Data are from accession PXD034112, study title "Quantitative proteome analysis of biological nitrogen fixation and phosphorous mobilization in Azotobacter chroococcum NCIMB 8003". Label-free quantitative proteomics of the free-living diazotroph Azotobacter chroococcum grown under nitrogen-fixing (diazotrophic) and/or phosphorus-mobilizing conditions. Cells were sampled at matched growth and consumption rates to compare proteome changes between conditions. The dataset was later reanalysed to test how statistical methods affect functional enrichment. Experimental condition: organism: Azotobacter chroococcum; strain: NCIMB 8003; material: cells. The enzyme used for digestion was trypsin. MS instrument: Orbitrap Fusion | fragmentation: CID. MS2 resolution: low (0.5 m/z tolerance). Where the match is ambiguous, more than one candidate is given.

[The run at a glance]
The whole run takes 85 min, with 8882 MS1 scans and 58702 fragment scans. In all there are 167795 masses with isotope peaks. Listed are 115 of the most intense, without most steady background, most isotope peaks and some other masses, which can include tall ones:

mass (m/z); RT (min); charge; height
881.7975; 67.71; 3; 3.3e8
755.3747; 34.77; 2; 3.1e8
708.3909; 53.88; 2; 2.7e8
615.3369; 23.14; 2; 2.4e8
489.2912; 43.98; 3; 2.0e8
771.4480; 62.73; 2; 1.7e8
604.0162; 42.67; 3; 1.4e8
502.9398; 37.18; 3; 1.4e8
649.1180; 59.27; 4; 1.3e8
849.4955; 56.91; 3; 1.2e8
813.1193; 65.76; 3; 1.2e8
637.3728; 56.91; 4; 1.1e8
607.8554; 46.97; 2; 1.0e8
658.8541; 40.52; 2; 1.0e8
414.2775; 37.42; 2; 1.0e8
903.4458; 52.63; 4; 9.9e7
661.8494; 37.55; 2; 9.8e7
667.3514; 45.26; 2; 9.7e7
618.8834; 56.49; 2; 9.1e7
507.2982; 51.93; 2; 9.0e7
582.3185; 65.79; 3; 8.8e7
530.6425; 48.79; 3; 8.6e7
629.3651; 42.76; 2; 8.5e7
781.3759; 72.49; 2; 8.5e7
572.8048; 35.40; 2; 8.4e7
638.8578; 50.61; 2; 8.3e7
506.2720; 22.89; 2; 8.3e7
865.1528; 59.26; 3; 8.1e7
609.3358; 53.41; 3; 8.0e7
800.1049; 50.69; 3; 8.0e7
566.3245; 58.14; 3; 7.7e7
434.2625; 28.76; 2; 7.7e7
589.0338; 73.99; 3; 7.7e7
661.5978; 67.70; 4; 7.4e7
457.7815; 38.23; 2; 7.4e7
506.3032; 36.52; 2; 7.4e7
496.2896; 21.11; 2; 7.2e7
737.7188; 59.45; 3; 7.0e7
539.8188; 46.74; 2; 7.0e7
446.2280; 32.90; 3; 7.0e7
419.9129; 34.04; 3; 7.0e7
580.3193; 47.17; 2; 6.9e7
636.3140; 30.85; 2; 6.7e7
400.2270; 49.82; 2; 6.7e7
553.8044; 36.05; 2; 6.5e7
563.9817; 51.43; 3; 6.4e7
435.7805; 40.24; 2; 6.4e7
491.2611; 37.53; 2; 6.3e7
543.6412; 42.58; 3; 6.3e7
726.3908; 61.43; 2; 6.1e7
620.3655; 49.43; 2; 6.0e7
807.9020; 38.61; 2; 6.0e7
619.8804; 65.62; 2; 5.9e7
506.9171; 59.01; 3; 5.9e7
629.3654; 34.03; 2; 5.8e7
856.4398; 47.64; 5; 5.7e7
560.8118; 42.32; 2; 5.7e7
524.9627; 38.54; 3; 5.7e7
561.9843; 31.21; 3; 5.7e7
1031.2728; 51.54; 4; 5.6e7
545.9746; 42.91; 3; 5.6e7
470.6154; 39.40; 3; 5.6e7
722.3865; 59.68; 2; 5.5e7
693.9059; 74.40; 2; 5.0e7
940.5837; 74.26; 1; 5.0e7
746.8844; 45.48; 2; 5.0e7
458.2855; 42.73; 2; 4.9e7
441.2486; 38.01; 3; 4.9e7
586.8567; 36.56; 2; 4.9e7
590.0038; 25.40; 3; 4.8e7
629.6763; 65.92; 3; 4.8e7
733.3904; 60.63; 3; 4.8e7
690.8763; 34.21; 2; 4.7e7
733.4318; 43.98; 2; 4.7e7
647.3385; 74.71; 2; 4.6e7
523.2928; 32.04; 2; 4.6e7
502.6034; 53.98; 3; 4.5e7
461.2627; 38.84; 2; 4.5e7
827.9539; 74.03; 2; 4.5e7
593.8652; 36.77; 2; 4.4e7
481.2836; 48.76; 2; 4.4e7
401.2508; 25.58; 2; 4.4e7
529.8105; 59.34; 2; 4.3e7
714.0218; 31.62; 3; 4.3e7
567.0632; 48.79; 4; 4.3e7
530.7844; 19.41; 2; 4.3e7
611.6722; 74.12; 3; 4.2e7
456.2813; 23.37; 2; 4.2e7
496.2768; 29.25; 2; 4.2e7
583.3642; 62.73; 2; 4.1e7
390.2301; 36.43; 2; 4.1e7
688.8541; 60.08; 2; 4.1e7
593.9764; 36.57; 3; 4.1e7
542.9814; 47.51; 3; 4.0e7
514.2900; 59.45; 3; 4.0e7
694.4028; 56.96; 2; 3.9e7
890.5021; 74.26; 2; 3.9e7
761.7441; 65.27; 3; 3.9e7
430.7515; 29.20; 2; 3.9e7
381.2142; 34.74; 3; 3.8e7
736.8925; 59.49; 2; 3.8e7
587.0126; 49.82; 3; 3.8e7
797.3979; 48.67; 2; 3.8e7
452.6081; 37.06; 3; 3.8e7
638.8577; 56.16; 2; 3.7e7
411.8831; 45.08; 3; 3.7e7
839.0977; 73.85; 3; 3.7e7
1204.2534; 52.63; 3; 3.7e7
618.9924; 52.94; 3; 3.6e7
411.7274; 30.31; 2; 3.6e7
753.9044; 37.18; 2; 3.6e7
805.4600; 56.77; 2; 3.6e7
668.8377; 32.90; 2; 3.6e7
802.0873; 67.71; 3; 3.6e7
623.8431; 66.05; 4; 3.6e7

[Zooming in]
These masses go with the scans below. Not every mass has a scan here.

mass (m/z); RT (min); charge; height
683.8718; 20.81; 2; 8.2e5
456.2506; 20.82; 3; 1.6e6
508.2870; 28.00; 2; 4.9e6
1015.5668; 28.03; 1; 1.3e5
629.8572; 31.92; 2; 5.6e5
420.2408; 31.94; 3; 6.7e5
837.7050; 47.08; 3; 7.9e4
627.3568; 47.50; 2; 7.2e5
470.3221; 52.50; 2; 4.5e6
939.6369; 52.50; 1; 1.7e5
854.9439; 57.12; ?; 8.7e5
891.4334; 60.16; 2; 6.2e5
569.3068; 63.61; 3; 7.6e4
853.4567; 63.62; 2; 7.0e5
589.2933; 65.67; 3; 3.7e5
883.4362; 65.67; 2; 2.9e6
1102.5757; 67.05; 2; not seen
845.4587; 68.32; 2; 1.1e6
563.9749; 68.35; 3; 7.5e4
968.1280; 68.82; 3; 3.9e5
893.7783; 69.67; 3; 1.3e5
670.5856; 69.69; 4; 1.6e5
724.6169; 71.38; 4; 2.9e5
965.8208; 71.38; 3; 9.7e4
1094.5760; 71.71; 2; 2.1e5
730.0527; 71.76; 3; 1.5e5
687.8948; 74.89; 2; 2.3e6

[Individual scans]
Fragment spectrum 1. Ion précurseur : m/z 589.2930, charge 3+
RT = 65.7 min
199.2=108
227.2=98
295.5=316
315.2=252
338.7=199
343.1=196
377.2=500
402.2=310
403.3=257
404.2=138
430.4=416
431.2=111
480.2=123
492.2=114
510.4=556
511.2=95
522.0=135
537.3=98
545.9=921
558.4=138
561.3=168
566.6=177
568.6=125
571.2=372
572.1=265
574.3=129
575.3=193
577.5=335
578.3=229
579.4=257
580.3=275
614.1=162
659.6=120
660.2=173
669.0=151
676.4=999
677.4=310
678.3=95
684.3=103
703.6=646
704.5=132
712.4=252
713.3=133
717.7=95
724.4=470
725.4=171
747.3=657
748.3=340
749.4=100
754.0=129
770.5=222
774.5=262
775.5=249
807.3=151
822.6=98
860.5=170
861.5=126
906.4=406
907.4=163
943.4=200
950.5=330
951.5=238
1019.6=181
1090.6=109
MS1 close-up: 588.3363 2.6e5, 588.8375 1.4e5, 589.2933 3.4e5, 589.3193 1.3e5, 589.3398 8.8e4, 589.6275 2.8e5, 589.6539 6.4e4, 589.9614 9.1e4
Annotated peaks: 377.2 is y3 +AMR, 492.2 is y4 +D, 676.4 is y6 +SP, 338.7 is y6²⁺, 747.3 is y7 +A, 860.5 is y8 +I, 480.2 is y9²⁺ +V, 669.0 is y12²⁺ +YDV, 712.4 is y13²⁺ +S, 343.1 is b4, 807.3 is b8, 906.4 is b9 +V, 1019.6 is b10 +I, 510.4 is b10²⁺, 1090.6 is b11 +A, 545.9 is b11²⁺, 580.3 is b12-H2O²⁺, 315.2 is a4, 402.2 is a5, 677.4 is y6 isotope, 748.3 is y7 isotope, 907.4 is b9 isotope
Leading candidate: GGDLSYDVVIASPDAMR (0.99)

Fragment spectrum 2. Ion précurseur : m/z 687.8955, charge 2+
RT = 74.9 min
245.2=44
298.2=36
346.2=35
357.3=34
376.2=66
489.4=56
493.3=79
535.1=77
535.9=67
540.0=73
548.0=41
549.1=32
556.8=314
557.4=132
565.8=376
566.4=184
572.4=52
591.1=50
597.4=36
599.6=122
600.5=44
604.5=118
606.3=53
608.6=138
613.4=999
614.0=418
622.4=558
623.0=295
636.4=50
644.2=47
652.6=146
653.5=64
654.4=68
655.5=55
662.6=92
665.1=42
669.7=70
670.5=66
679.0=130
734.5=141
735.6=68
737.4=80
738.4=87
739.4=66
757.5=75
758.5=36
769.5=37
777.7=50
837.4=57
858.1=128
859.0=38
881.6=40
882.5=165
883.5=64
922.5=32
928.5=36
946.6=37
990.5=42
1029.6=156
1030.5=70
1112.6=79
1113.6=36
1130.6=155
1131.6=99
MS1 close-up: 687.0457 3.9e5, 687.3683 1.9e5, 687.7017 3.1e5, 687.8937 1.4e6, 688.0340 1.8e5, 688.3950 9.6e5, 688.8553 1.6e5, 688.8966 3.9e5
Annotated peaks: 245.2 is y2 +LL, 346.2 is y3 +T, 493.3 is y4 +F, 606.3 is y5 +I, 1131.6 is y10, 357.3 is b3 +SRL, 654.4 is b6 +PAE, 769.5 is b7 +D, 882.5 is b8 +I, 1029.6 is b9 +F, 1130.6 is b10 +T, 565.8 is b10²⁺, 622.4 is b11²⁺ +L, 636.4 is b6-H2O, 1112.6 is b10-H2O, 556.8 is b10-H2O²⁺, 613.4 is b11-H2O²⁺, 679.0 is precursor-H2O²⁺, 883.5 is b8 isotope, 1030.5 is b9 isotope
Leading candidate: SRLPAEDIFTLL (0.99)

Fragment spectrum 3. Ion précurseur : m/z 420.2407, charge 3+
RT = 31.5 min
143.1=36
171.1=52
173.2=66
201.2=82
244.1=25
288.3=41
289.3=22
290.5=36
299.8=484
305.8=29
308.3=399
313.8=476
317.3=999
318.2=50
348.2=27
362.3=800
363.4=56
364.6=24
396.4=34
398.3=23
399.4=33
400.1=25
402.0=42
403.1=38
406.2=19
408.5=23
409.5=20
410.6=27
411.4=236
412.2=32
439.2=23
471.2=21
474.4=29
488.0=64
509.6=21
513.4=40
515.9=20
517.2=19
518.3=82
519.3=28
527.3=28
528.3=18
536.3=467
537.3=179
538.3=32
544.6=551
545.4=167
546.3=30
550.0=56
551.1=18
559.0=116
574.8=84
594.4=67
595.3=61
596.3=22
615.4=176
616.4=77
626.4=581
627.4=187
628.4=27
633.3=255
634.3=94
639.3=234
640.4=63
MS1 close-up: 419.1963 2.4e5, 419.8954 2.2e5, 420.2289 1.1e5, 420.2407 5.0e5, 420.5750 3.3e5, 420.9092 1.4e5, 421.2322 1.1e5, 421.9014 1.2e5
Annotated peaks: 439.2 is y3 +TYR, 536.3 is y4 +P, 633.3 is y5 +P, 317.3 is y5²⁺, 559.0 is y9²⁺, 143.1 is b2 +AA, 398.3 is b4 +VR, 513.4 is b5 +D, 626.4 is b6 +I, 313.8 is b6²⁺, 362.3 is b7²⁺ +P, 518.3 is y4-H2O, 615.4 is y5-H2O, 537.3 is y4 isotope, 616.4 is y5-H2O isotope, 627.4 is b6 isotope, 634.3 is y5 isotope
Leading candidate: AAVRDIPPTYR (0.75); AAVRDLPPTYR (0.25)

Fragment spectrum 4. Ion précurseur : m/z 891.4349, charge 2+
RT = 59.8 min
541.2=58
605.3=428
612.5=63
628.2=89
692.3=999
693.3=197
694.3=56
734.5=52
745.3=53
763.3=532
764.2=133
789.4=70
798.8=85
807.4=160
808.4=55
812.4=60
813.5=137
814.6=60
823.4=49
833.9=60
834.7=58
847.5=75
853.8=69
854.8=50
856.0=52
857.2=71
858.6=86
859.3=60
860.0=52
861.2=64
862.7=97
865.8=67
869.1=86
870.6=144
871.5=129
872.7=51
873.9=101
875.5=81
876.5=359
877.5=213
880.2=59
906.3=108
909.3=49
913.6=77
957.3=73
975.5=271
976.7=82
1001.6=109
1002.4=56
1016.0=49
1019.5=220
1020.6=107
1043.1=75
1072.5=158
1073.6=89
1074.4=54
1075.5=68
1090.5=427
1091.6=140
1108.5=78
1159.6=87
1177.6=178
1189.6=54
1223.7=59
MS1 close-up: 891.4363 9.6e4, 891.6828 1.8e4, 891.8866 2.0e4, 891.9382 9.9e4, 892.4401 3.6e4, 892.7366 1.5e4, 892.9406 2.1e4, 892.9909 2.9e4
Relative to scan 1, the neutral mass is about 16.00 Da heavier. Recurring here: scan 1's b8, b9, b10 and b11. Shifted by that mass: scan 1's y6 to 692.3, y7 to 763.3, y8 to 876.5.
Annotated peaks: 605.3 is y5, 692.3 is y6 +S, 763.3 is y7 +A, 876.5 is y8 +I, 975.5 is y9 +V, 1189.6 is y11 +DV, 807.4 is b8, 906.3 is b9 +V, 1019.5 is b10 +I, 1090.5 is b11 +A, 1177.6 is b12 +S, 745.3 is y7-H2O, 789.4 is b8-H2O, 1001.6 is b10-H2O, 1072.5 is b11-H2O, 1159.6 is b12-H2O, 693.3 is y6 isotope, 764.2 is y7 isotope, 808.4 is b8 isotope, 877.5 is y8 isotope, 976.7 is y9 isotope, 1002.4 is b10-H2O isotope, 1020.6 is b10 isotope, 1073.6 is b11-H2O isotope, 1091.6 is b11 isotope
Leading candidate: GGDLSYDVVIASPDAM(+15.99)R (0.99)

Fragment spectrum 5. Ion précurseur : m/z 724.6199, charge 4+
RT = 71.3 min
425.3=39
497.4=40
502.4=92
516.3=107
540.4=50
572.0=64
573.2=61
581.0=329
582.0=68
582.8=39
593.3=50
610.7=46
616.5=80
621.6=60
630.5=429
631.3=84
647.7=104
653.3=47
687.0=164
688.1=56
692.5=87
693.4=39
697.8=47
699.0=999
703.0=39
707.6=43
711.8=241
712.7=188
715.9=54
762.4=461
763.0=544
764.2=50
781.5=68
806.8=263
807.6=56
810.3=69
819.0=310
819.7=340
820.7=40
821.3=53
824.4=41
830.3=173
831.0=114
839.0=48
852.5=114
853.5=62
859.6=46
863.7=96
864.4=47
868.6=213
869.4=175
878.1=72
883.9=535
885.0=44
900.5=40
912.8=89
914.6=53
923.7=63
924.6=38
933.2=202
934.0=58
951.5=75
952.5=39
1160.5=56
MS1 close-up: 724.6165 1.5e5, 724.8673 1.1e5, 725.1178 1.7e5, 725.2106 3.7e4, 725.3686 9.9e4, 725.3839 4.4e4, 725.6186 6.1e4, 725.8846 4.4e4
Annotated peaks: 425.3 is y3 +HLR, 653.3 is y5 +LD, 781.5 is y6 +Q, 852.5 is y7 +A, 951.5 is y8 +V, 647.7 is y11²⁺ +ENV, 711.8 is y12²⁺ +E, 762.4 is y13²⁺ +T, 819.0 is y14²⁺ +L, 868.6 is y15²⁺ +V, 933.2 is y16²⁺ +E, 806.8 is y21³⁺, 830.3 is y22³⁺ +A, 883.9 is y23³⁺ +C(+57.02), 912.8 is y24³⁺ +S, 821.3 is b7, 516.3 is b9²⁺ +PL, 1160.5 is b10 +E, 581.0 is b10²⁺, 630.5 is b11²⁺ +V, 687.0 is b12²⁺ +L, 692.5 is y18³⁺ or b6, 853.5 is y7 isotope, 952.5 is y8 isotope
Leading candidate: C(+57.02)SC(+57.02)AGREPLEVLTEENVVAQLDHLR (0.99)

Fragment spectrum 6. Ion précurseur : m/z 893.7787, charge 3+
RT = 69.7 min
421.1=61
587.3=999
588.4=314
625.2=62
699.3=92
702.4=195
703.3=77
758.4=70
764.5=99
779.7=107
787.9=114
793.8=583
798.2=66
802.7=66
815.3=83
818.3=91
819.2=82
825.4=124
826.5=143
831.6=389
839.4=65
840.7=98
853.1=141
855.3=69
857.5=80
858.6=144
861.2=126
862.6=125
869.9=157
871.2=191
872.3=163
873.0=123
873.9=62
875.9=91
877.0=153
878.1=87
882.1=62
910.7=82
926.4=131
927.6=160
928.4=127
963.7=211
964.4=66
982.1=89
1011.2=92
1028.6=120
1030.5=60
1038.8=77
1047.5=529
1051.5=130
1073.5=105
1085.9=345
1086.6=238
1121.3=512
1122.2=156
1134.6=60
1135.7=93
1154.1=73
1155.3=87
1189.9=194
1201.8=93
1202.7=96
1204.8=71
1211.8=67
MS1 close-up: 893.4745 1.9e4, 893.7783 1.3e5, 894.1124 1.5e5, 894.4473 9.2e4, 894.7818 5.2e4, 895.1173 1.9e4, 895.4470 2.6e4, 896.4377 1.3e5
Annotated peaks: 587.3 is y5, 702.4 is y6 +D, 839.4 is y7 +H, 926.4 is y8 +S, 1073.5 is y9 +F, 1201.8 is y10 +Q, 764.5 is y12²⁺ +YY, 815.3 is y13²⁺ +T, 963.7 is y16²⁺ +ALL, 1085.9 is y18²⁺ +DE, 1121.3 is y19²⁺ +A, 1189.9 is y20²⁺ +H, 793.8 is y20³⁺, 625.2 is b6, 825.4 is b8 +EA, 1051.5 is b10 +LL, 1204.8 is b21²⁺, 421.1 is b4-H2O, 1134.6 is b11-H2O, 1086.6 is b19-H2O²⁺, 588.4 is y5 isotope, 703.3 is y6 isotope
Leading candidate: TSLHADEALLTYYQFSHDPFAPR (0.99)

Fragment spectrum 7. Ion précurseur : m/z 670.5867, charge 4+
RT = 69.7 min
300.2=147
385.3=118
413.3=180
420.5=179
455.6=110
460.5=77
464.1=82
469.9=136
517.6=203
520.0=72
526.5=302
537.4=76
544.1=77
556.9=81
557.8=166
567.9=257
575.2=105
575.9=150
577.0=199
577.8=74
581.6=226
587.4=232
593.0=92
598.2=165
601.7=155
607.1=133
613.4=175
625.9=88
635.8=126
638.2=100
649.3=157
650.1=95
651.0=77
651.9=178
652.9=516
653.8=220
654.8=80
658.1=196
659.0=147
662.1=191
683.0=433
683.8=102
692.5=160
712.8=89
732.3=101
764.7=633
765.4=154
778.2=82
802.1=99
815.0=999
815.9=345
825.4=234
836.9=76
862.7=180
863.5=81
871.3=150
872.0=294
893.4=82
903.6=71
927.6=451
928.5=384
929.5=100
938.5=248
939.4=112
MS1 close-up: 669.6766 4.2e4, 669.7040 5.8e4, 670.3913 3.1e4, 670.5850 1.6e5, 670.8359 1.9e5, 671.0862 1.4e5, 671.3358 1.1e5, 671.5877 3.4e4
The same neutral mass as scan 6, in a different charge state and at about the same time. Recurring here: scan 6's b8, y5, y12²⁺ and y13²⁺.
Annotated peaks: 587.4 is y5, 537.4 is y9²⁺, 683.0 is y11²⁺ +YQ, 764.7 is y12²⁺ +Y, 815.0 is y13²⁺ +T, 825.4 is b8, 413.3 is b8²⁺, 938.5 is b9 +L, 469.9 is b9²⁺, 526.5 is b10²⁺ +L, 577.0 is b11²⁺ +T, 939.4 is b9 isotope
Leading candidate: TSLHADEALLTYYQFSHDPFAPR (0.90)

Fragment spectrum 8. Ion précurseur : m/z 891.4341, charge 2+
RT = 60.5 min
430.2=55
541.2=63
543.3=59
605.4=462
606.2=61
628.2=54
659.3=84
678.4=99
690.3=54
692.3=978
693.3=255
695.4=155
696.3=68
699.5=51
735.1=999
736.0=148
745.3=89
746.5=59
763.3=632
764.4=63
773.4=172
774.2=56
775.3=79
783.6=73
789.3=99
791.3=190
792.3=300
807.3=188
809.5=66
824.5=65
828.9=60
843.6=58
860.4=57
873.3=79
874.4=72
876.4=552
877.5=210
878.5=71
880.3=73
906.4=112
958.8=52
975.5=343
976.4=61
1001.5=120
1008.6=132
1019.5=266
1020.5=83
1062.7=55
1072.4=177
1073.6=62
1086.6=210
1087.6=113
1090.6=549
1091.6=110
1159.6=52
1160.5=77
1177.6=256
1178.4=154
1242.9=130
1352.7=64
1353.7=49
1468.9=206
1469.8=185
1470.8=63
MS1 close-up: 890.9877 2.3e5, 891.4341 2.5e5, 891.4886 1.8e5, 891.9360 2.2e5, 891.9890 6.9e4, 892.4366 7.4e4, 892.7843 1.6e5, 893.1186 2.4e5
The same precursor as scan 4. The peaks in common include that scan's b10, b11, b12, y5, y6, y7, y8 and y9.
Annotated peaks: 605.4 is y5, 692.3 is y6 +S, 763.3 is y7 +A, 876.4 is y8 +I, 975.5 is y9 +V, 1352.7 is y12 +YDV, 430.2 is b5, 807.3 is b8 +YDV, 906.4 is b9 +V, 1019.5 is b10 +I, 1090.6 is b11 +A, 1177.6 is b12 +S, 745.3 is y7-H2O, 690.3 is b7-H2O, 789.3 is b8-H2O, 1001.5 is b10-H2O, 1072.4 is b11-H2O, 1159.6 is b12-H2O, 606.2 is y5 isotope, 693.3 is y6 isotope, 764.4 is y7 isotope, 877.5 is y8 isotope, 976.4 is y9 isotope, 1020.5 is b10 isotope, 1073.6 is b11-H2O isotope, 1091.6 is b11 isotope, 1178.4 is b12 isotope, 1353.7 is y12 isotope
Leading candidate: GGDLSYDVVIASPDAM(+15.99)R (0.90)

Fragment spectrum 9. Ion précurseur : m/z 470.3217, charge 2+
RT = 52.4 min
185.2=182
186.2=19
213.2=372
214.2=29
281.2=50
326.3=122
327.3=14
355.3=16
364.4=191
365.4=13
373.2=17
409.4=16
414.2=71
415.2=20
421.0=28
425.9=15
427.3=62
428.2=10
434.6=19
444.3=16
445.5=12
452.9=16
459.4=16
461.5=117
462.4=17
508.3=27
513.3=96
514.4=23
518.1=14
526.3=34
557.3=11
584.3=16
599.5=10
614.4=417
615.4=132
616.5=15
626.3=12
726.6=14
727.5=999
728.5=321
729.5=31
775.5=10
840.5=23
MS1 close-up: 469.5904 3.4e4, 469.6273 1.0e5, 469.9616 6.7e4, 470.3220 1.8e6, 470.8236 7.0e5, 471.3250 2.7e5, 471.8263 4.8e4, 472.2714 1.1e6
Annotated peaks: 414.2 is y4, 513.3 is y5 +V, 614.4 is y6 +T, 727.5 is y7 +I, 364.4 is y7²⁺, 840.5 is y8 +L, 421.0 is y8²⁺, 213.2 is b2 +VL, 326.3 is b3 +I, 427.3 is b4 +T, 526.3 is b5 +V, 508.3 is b5-H2O, 185.2 is a2, 461.5 is precursor-H2O²⁺, 415.2 is y4 isotope, 428.2 is b4 isotope, 514.4 is y5 isotope, 615.4 is y6 isotope, 728.5 is y7 isotope
Leading candidate: VLITVPAVK (0.99)

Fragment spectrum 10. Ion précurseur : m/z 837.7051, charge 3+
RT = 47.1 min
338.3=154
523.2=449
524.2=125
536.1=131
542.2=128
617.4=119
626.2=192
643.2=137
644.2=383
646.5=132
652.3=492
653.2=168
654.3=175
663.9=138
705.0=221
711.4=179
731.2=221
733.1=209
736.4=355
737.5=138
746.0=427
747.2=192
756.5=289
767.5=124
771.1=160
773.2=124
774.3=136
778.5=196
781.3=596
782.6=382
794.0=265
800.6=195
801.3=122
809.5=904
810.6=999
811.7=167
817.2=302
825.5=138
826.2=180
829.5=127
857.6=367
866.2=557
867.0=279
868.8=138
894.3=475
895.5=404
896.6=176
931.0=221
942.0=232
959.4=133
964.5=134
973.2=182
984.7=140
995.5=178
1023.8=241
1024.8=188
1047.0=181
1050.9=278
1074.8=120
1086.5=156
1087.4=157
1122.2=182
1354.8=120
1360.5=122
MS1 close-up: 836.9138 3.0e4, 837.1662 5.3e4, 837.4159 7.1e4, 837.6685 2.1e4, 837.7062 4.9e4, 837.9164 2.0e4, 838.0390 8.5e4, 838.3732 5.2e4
Annotated peaks: 338.3 is y2 +YR, 523.2 is y4 +GQ, 652.3 is y5 +E, 781.3 is y6 +E, 894.3 is y7 +I, 746.0 is y12²⁺, 1074.8 is y18²⁺, 866.2 is b15²⁺, 1087.4 is b19²⁺, 654.3 is b12-H2O²⁺, 809.5 is b14²⁺ or b7, 653.2 is y5 isotope
Leading candidate: LHIC(+57.02)GNNPDC(+57.02)SGYEIEEGQYR (0.99)

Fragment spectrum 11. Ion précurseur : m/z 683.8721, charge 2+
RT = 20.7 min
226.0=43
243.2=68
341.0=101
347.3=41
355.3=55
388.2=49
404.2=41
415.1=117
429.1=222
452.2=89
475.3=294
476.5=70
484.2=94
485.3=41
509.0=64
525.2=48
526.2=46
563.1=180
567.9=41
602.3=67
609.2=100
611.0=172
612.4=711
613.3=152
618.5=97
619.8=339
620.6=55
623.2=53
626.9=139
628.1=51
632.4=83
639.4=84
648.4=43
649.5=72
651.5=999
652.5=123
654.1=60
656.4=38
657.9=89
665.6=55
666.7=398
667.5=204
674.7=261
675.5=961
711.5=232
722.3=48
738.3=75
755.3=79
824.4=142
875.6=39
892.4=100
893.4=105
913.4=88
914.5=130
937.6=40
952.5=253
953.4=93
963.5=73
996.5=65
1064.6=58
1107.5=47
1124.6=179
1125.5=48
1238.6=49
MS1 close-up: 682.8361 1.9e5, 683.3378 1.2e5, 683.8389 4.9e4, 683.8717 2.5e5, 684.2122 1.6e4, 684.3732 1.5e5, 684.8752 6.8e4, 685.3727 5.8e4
Annotated peaks: 404.2 is y3 +TRK, 475.3 is y4 +A, 612.4 is y5 +H, 711.5 is y6 +V, 824.4 is y7 +L, 952.5 is y8 +Q, 1124.6 is y10 +GD, 563.1 is y10²⁺, 626.9 is y11²⁺ +Q, 243.2 is b2 +NQ, 415.1 is b4 +GD, 755.3 is b7 +QLV, 892.4 is b8 +H, 963.5 is b9 +A, 1064.6 is b10 +T, 611.0 is b11²⁺ +R, 1107.5 is y10-NH3, 226.0 is b2-NH3, 525.2 is b5-H2O, 738.3 is b7-NH3, 674.7 is precursor-H2O²⁺, 476.5 is y4 isotope, 613.3 is y5 isotope, 953.4 is y8 isotope, 1125.5 is y10 isotope
Leading candidate: NQGDQLVHATRK (0.99)

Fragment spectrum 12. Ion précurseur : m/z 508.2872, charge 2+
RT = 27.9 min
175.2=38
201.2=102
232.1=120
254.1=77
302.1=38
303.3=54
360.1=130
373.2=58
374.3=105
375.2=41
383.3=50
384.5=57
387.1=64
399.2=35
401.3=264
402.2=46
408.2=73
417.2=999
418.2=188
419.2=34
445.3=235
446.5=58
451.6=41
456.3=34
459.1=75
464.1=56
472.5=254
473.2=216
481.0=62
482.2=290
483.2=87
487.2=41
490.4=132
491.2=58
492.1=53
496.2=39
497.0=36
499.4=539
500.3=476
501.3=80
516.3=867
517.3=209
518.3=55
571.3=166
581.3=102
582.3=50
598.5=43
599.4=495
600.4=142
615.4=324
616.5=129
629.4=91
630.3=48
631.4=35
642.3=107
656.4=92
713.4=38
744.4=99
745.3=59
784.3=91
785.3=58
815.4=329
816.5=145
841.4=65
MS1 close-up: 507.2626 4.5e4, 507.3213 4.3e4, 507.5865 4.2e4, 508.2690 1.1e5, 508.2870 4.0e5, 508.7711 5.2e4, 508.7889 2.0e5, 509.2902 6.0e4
Annotated peaks: 175.2 is y1 +R, 232.1 is y2 +G, 360.1 is y3 +Q, 417.2 is y4 +G, 516.3 is y5 +V, 615.4 is y6 +V, 744.4 is y7 +E, 815.4 is y8 +A, 201.2 is b2 +VT, 401.3 is b4 +AE, 599.4 is b6 +VV, 656.4 is b7 +G, 784.3 is b8 +Q, 841.4 is b9 +G, 254.1 is b3-H2O, 383.3 is b4-H2O, 482.2 is b5-H2O, 581.3 is b6-H2O, 373.2 is a4, 499.4 is precursor-H2O²⁺, 402.2 is b4 isotope, 418.2 is y4 isotope, 483.2 is b5-H2O isotope, 517.3 is y5 isotope, 582.3 is b6-H2O isotope, 600.4 is b6 isotope, 616.5 is y6 isotope, 745.3 is y7 isotope, 785.3 is b8 isotope, 816.5 is y8 isotope
Leading candidate: VTAEVVGQGR (0.99)

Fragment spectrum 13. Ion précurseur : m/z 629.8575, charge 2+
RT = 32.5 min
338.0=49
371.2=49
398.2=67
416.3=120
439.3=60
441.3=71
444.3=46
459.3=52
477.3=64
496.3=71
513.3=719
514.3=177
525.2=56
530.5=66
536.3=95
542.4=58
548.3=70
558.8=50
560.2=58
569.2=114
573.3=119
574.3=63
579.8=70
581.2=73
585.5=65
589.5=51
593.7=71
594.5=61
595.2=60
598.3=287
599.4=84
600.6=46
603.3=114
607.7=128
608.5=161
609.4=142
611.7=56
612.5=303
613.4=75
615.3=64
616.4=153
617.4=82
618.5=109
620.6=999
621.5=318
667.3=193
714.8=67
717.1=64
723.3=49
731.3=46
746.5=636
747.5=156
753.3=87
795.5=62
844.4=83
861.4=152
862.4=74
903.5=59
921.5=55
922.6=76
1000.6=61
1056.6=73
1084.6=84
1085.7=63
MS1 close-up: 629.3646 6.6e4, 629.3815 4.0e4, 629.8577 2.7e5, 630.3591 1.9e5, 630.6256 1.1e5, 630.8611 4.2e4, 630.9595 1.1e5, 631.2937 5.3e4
Annotated peaks: 439.3 is y3 +TYR, 536.3 is y4 +P, 746.5 is y6 +IP, 861.4 is y7 +D, 558.8 is y9²⁺ +VR, 398.2 is b4, 513.3 is b5 +D, 921.5 is b9, 1084.6 is b10 +Y, 615.3 is y5-H2O, 616.4 is y5-NH3, 844.4 is y7-NH3, 1000.6 is y8-NH3, 496.3 is b5-NH3, 903.5 is b9-H2O, 620.6 is precursor-H2O²⁺, 514.3 is b5 isotope, 617.4 is y5-NH3 isotope, 747.5 is y6 isotope, 862.4 is y7 isotope, 1085.7 is b10 isotope
Leading candidate: AAVRDIPPTYR (0.75); AAVRDLPPTYR (0.25)

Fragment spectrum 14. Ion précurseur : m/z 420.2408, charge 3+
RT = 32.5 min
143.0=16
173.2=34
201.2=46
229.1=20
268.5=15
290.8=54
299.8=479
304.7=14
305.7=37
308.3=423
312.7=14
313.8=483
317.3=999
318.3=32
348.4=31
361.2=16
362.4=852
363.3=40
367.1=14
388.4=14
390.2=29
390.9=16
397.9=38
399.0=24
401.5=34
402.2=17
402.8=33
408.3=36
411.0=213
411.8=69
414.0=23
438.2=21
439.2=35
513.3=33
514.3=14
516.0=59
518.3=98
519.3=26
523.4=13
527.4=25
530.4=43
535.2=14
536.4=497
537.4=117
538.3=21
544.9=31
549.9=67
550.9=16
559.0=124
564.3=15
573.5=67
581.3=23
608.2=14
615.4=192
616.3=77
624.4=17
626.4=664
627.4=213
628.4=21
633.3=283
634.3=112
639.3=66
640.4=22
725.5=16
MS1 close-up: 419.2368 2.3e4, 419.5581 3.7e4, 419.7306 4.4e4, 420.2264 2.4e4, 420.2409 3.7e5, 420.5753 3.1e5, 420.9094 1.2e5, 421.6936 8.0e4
Annotated peaks: 439.2 is y3 +TYR, 536.4 is y4 +P, 633.3 is y5 +P, 317.3 is y5²⁺, 559.0 is y9²⁺, 513.3 is b5, 626.4 is b6 +I, 313.8 is b6²⁺, 362.4 is b7²⁺ +P, 411.0 is b8²⁺ +P, 518.3 is y4-H2O, 615.4 is y5-H2O, 514.3 is b5 isotope, 537.4 is y4 isotope, 616.3 is y5-H2O isotope, 627.4 is b6 isotope, 634.3 is y5 isotope
Leading candidate: AAVRDIPPTYR (0.75); AAVRDLPPTYR (0.25)

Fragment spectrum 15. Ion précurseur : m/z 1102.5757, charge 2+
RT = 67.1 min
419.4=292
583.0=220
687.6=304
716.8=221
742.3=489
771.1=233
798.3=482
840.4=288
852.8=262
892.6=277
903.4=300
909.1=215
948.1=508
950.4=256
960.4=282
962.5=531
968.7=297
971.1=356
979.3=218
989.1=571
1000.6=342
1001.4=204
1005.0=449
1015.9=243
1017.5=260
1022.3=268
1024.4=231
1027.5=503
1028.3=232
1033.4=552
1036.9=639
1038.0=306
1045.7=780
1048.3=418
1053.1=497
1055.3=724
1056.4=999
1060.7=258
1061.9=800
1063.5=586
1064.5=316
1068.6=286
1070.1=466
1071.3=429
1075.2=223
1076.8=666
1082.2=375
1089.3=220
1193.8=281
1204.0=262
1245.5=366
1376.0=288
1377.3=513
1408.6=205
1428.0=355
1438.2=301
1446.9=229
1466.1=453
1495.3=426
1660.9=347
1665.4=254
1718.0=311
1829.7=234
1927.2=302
Annotated peaks: 960.4 is y9, 1017.5 is y10 +G, 583.0 is y11²⁺ +M(+15.99), 840.4 is b9, 1660.9 is b17
Leading candidate: AMAVVGVDPSIM(+15.99)GYGPVPATQK (0.70); AM(+15.99)AVVGVDPSIMGYGPVPATQK (0.15)

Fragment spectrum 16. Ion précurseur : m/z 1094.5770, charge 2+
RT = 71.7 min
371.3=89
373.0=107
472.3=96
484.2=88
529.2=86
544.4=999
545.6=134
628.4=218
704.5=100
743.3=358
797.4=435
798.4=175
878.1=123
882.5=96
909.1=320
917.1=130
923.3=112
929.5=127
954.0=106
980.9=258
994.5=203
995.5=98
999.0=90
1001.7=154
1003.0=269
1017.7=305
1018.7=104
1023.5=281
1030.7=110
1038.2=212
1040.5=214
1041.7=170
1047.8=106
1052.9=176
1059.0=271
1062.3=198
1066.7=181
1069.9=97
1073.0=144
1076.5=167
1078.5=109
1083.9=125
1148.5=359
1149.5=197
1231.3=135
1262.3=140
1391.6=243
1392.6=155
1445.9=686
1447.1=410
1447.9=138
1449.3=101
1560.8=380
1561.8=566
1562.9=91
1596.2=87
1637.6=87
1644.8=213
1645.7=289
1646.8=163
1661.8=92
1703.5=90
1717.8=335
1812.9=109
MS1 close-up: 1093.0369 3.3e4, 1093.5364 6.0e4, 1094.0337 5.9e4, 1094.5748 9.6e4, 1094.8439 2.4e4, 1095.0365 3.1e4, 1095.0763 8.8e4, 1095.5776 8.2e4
Annotated peaks: 544.4 is y5, 797.4 is y8 +GPV, 1017.7 is y10 +GY, 1148.5 is y11 +M, 1445.9 is y14 +PSI, 1560.8 is y15 +D, 1059.0 is y21²⁺, 373.0 is b4, 472.3 is b5 +V, 529.2 is b6 +G, 628.4 is b7 +V, 743.3 is b8 +D, 1040.5 is b11 +PSI, 1391.6 is b14 +MGY, 1644.8 is b17 +GPV, 1812.9 is b19 +PA, 545.6 is y5 isotope, 798.4 is y8 isotope, 1018.7 is y10 isotope, 1149.5 is y11 isotope, 1392.6 is b14 isotope
Leading candidate: AMAVVGVDPSIMGYGPVPATQK (0.99)

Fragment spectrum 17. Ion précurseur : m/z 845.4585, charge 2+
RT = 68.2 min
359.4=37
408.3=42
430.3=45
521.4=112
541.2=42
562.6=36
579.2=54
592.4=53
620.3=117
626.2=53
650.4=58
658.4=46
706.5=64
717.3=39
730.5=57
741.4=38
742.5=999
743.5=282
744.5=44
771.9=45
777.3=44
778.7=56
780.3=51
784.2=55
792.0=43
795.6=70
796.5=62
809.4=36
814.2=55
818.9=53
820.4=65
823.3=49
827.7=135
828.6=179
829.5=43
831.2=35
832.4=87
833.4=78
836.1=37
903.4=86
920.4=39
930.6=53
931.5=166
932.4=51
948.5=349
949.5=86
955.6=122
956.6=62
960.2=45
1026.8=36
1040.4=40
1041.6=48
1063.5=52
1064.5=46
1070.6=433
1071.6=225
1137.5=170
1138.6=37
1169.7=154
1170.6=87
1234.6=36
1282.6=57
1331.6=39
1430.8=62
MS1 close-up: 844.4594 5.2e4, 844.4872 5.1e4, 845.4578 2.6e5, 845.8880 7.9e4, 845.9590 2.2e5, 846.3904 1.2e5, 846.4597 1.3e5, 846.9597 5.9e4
Annotated peaks: 359.4 is y3 +VIK, 430.3 is y4 +A, 742.5 is y7 +PQS, 955.6 is y9 +NV, 1070.6 is y10 +D, 1169.7 is y11 +V, 706.5 is y13²⁺ +EL, 408.3 is b3 +MFE, 521.4 is b4 +L, 620.3 is b5 +V, 948.5 is b8 +DNV, 1331.6 is b12, 1430.8 is b13 +V, 717.3 is b6-H2O, 832.4 is b7-NH3, 930.6 is b8-H2O, 931.5 is b8-NH3, 743.5 is y7 isotope, 932.4 is b8-NH3 isotope, 949.5 is b8 isotope, 956.6 is y9 isotope, 1071.6 is y10 isotope, 1170.6 is y11 isotope
Leading candidate: MFELVDNVPQSAVIK (0.99)

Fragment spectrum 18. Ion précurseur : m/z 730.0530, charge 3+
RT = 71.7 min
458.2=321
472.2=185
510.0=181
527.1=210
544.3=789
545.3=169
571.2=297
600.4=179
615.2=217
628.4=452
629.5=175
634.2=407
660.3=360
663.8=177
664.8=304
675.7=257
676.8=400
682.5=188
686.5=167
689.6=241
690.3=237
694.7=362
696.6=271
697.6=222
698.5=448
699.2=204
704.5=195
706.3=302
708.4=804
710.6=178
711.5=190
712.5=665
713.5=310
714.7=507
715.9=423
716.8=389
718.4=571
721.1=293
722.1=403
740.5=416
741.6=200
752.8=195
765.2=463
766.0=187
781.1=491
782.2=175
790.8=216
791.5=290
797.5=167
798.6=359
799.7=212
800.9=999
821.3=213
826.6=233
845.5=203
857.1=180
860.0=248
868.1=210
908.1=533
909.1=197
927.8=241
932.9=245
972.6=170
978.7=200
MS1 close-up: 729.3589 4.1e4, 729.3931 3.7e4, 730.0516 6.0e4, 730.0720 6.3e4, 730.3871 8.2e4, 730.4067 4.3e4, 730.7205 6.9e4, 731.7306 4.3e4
The same neutral mass as scan 16, at another charge and at about the same time. Shared peaks include scan 16's b5, b7, y5 and y8.
Annotated peaks: 544.3 is y5, 740.5 is y7 +PV, 797.5 is y8 +G, 781.1 is y15²⁺, 472.2 is b5, 628.4 is b7 +GV, 615.2 is b13²⁺, 696.6 is b14²⁺ +Y, 545.3 is y5 isotope, 629.5 is b7 isotope, 741.6 is y7 isotope
Leading candidate: AMAVVGVDPSIMGYGPVPATQK (0.90)

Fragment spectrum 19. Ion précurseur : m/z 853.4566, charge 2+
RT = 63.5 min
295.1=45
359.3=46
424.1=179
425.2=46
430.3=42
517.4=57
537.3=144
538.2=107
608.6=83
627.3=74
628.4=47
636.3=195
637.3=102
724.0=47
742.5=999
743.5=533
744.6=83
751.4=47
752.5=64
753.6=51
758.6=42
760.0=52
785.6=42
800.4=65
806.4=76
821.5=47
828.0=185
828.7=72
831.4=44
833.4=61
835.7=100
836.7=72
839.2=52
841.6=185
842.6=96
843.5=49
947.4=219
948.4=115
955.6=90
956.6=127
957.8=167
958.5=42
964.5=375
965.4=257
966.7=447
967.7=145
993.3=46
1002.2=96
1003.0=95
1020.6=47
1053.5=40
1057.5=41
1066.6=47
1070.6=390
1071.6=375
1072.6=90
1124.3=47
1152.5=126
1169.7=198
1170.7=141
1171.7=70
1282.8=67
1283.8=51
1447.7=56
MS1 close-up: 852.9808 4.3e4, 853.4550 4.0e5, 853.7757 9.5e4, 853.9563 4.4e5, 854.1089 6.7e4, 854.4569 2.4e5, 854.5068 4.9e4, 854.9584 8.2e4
Compared with scan 17, the neutral mass is about 16.00 Da heavier. Recurring here: that scan's y3, y4, y7, y9, y10 and y11. Shifted by that mass: scan 17's b3 to 424.1, b4 to 537.3, b5 to 636.3, b8 to 964.5.
Annotated peaks: 359.3 is y3 +VIK, 430.3 is y4 +A, 517.4 is y5 +S, 742.5 is y7 +PQ, 841.6 is y8 +V, 955.6 is y9 +N, 1070.6 is y10 +D, 1169.7 is y11 +V, 1282.8 is y12 +L, 295.1 is b2 +M(+15.99)F, 424.1 is b3 +E, 537.3 is b4 +L, 636.3 is b5 +V, 751.4 is b6 +D, 964.5 is b8 +NV, 627.3 is y6-H2O, 1053.5 is y10-NH3, 947.4 is b8-NH3, 425.2 is b3 isotope, 637.3 is b5 isotope, 743.5 is y7 isotope, 842.6 is y8 isotope, 948.4 is b8-NH3 isotope, 965.4 is b8 isotope, 1170.7 is y11 isotope, 1283.8 is y12 isotope
Leading candidate: M(+15.99)FELVDNVPQSAVIK (0.99)

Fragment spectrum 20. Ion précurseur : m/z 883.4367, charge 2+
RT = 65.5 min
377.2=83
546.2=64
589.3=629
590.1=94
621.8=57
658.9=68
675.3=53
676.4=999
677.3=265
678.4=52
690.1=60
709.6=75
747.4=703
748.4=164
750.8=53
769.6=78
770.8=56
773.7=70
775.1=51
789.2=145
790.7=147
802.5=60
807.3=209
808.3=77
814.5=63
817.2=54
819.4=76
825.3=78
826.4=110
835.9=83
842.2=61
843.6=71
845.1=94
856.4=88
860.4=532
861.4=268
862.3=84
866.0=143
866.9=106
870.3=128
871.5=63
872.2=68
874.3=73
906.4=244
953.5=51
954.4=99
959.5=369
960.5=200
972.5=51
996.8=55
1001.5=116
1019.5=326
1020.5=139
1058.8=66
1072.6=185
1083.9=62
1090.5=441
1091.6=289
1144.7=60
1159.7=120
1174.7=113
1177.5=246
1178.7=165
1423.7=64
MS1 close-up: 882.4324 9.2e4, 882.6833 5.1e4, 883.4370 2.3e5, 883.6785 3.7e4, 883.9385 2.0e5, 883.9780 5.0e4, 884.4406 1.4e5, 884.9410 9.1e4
The same neutral mass as scan 1, in a different charge state and at about the same time. Recurring here: that scan's b8, b9, b10, b11, y3, y6, y7 and y8.
Annotated peaks: 377.2 is y3 +AMR, 589.3 is y5 +PD, 676.4 is y6 +S, 747.4 is y7 +A, 860.4 is y8 +I, 959.5 is y9 +V, 1423.7 is y13, 826.4 is y15²⁺ +DL, 807.3 is b8, 906.4 is b9 +V, 1019.5 is b10 +I, 1090.5 is b11 +A, 1177.5 is b12 +S, 1001.5 is b10-H2O, 1072.6 is b11-H2O, 590.1 is y5 isotope, 677.3 is y6 isotope, 748.4 is y7 isotope, 808.3 is b8 isotope, 861.4 is y8 isotope, 960.5 is y9 isotope, 1020.5 is b10 isotope, 1091.6 is b11 isotope, 1178.7 is b12 isotope
Leading candidate: GGDLSYDVVIASPDAMR (0.99)

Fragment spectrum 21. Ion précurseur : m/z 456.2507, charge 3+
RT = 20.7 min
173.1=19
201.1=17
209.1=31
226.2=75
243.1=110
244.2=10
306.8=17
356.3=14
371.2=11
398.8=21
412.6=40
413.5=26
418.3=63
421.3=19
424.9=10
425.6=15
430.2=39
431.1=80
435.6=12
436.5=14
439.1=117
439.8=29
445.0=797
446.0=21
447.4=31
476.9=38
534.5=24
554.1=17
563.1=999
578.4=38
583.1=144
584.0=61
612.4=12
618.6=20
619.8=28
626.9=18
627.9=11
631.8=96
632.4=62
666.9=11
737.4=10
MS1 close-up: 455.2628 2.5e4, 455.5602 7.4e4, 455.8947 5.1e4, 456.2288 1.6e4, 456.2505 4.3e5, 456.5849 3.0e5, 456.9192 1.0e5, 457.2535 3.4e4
Annotated peaks: 476.9 is y8²⁺, 534.5 is y9²⁺ +D, 563.1 is y10²⁺ +G, 418.3 is y11³⁺ +Q, 243.1 is b2 +NQ, 226.2 is b2-NH3
Leading candidate: NQGDQLVHATRK (0.99)

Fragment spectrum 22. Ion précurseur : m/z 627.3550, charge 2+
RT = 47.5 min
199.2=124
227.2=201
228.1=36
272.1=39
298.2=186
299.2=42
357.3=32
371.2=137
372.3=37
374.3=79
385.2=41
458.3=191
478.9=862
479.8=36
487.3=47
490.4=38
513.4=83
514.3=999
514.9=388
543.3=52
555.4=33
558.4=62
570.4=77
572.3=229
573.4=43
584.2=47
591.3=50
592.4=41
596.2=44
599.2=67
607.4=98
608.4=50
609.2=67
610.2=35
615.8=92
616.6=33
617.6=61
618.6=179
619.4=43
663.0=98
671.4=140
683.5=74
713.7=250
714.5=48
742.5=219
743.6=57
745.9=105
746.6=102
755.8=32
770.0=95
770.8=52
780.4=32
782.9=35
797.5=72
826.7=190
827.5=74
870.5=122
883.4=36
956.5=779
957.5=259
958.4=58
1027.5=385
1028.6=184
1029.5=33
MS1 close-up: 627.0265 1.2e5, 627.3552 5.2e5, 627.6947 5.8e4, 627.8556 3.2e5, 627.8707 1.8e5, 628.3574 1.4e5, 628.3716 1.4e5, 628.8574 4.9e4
Annotated peaks: 374.3 is y3 +QAR, 487.3 is y4 +L, 558.4 is y5 +A, 956.5 is y9, 478.9 is y9²⁺, 1027.5 is y10 +A, 514.3 is y10²⁺, 227.2 is b2 +LI, 298.2 is b3 +A, 357.3 is y3-NH3, 607.4 is b6-H2O, 199.2 is a2, 618.6 is precursor-H2O²⁺, 608.4 is b6-H2O isotope, 957.5 is y9 isotope, 1028.6 is y10 isotope
Leading candidate: LIAPDDAALQAR (0.99)

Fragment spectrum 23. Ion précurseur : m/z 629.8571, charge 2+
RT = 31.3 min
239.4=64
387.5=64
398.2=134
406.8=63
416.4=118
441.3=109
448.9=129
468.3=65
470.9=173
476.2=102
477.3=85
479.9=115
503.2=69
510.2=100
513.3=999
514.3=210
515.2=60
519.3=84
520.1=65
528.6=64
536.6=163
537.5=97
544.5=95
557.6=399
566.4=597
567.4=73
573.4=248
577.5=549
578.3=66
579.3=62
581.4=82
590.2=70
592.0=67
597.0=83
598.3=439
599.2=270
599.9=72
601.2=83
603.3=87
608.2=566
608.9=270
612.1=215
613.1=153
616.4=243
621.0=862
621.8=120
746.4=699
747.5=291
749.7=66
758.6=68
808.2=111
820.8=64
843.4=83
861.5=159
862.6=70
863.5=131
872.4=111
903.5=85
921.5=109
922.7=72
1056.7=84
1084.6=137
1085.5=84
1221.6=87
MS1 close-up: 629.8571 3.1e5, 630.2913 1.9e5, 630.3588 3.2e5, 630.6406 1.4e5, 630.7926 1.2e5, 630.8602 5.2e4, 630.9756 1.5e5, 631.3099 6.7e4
Annotated peaks: 746.4 is y6, 861.5 is y7 +D, 398.2 is b4, 513.3 is b5 +D, 921.5 is b9, 1084.6 is b10 +Y, 519.3 is y4-NH3, 843.4 is y7-H2O, 903.5 is b9-H2O, 621.0 is precursor-H2O²⁺, 514.3 is b5 isotope, 747.5 is y6 isotope, 862.6 is y7 isotope, 922.7 is b9 isotope, 1085.5 is b10 isotope
Leading candidate: AAVRDIPPTYR (0.75); AAVRDLPPTYR (0.25)

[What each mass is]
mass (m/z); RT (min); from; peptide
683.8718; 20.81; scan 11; NQGDQLVHATRK
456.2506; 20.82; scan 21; NQGDQLVHATRK
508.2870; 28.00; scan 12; VTAEVVGQGR
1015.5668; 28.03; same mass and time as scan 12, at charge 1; VTAEVVGQGR
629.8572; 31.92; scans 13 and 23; AAVRDIPPTYR (I or L uncertain)
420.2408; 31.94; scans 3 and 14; AAVRDIPPTYR (I or L uncertain)
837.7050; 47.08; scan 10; LHIC(+57.02)GNNPDC(+57.02)SGYEIEEGQYR
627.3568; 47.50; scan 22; LIAPDDAALQAR
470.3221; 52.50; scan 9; VLITVPAVK
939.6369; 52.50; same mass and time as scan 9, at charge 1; VLITVPAVK
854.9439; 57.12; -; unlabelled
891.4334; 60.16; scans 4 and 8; GGDLSYDVVIASPDAM(+15.99)R
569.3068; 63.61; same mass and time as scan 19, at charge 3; M(+15.99)FELVDNVPQSAVIK
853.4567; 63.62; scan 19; M(+15.99)FELVDNVPQSAVIK
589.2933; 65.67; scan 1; GGDLSYDVVIASPDAMR
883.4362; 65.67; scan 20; GGDLSYDVVIASPDAMR
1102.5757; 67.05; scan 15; AMAVVGVDPSIM(+15.99)GYGPVPATQK (site uncertain)
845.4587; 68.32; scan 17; MFELVDNVPQSAVIK
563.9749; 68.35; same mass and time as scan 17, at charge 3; MFELVDNVPQSAVIK
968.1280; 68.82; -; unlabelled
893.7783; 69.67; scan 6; TSLHADEALLTYYQFSHDPFAPR
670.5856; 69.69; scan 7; TSLHADEALLTYYQFSHDPFAPR
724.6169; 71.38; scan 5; C(+57.02)SC(+57.02)AGREPLEVLTEENVVAQLDHLR
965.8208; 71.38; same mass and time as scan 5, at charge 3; C(+57.02)SC(+57.02)AGREPLEVLTEENVVAQLDHLR
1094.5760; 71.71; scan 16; AMAVVGVDPSIMGYGPVPATQK
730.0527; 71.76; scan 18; AMAVVGVDPSIMGYGPVPATQK
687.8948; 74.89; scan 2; SRLPAEDIFTLL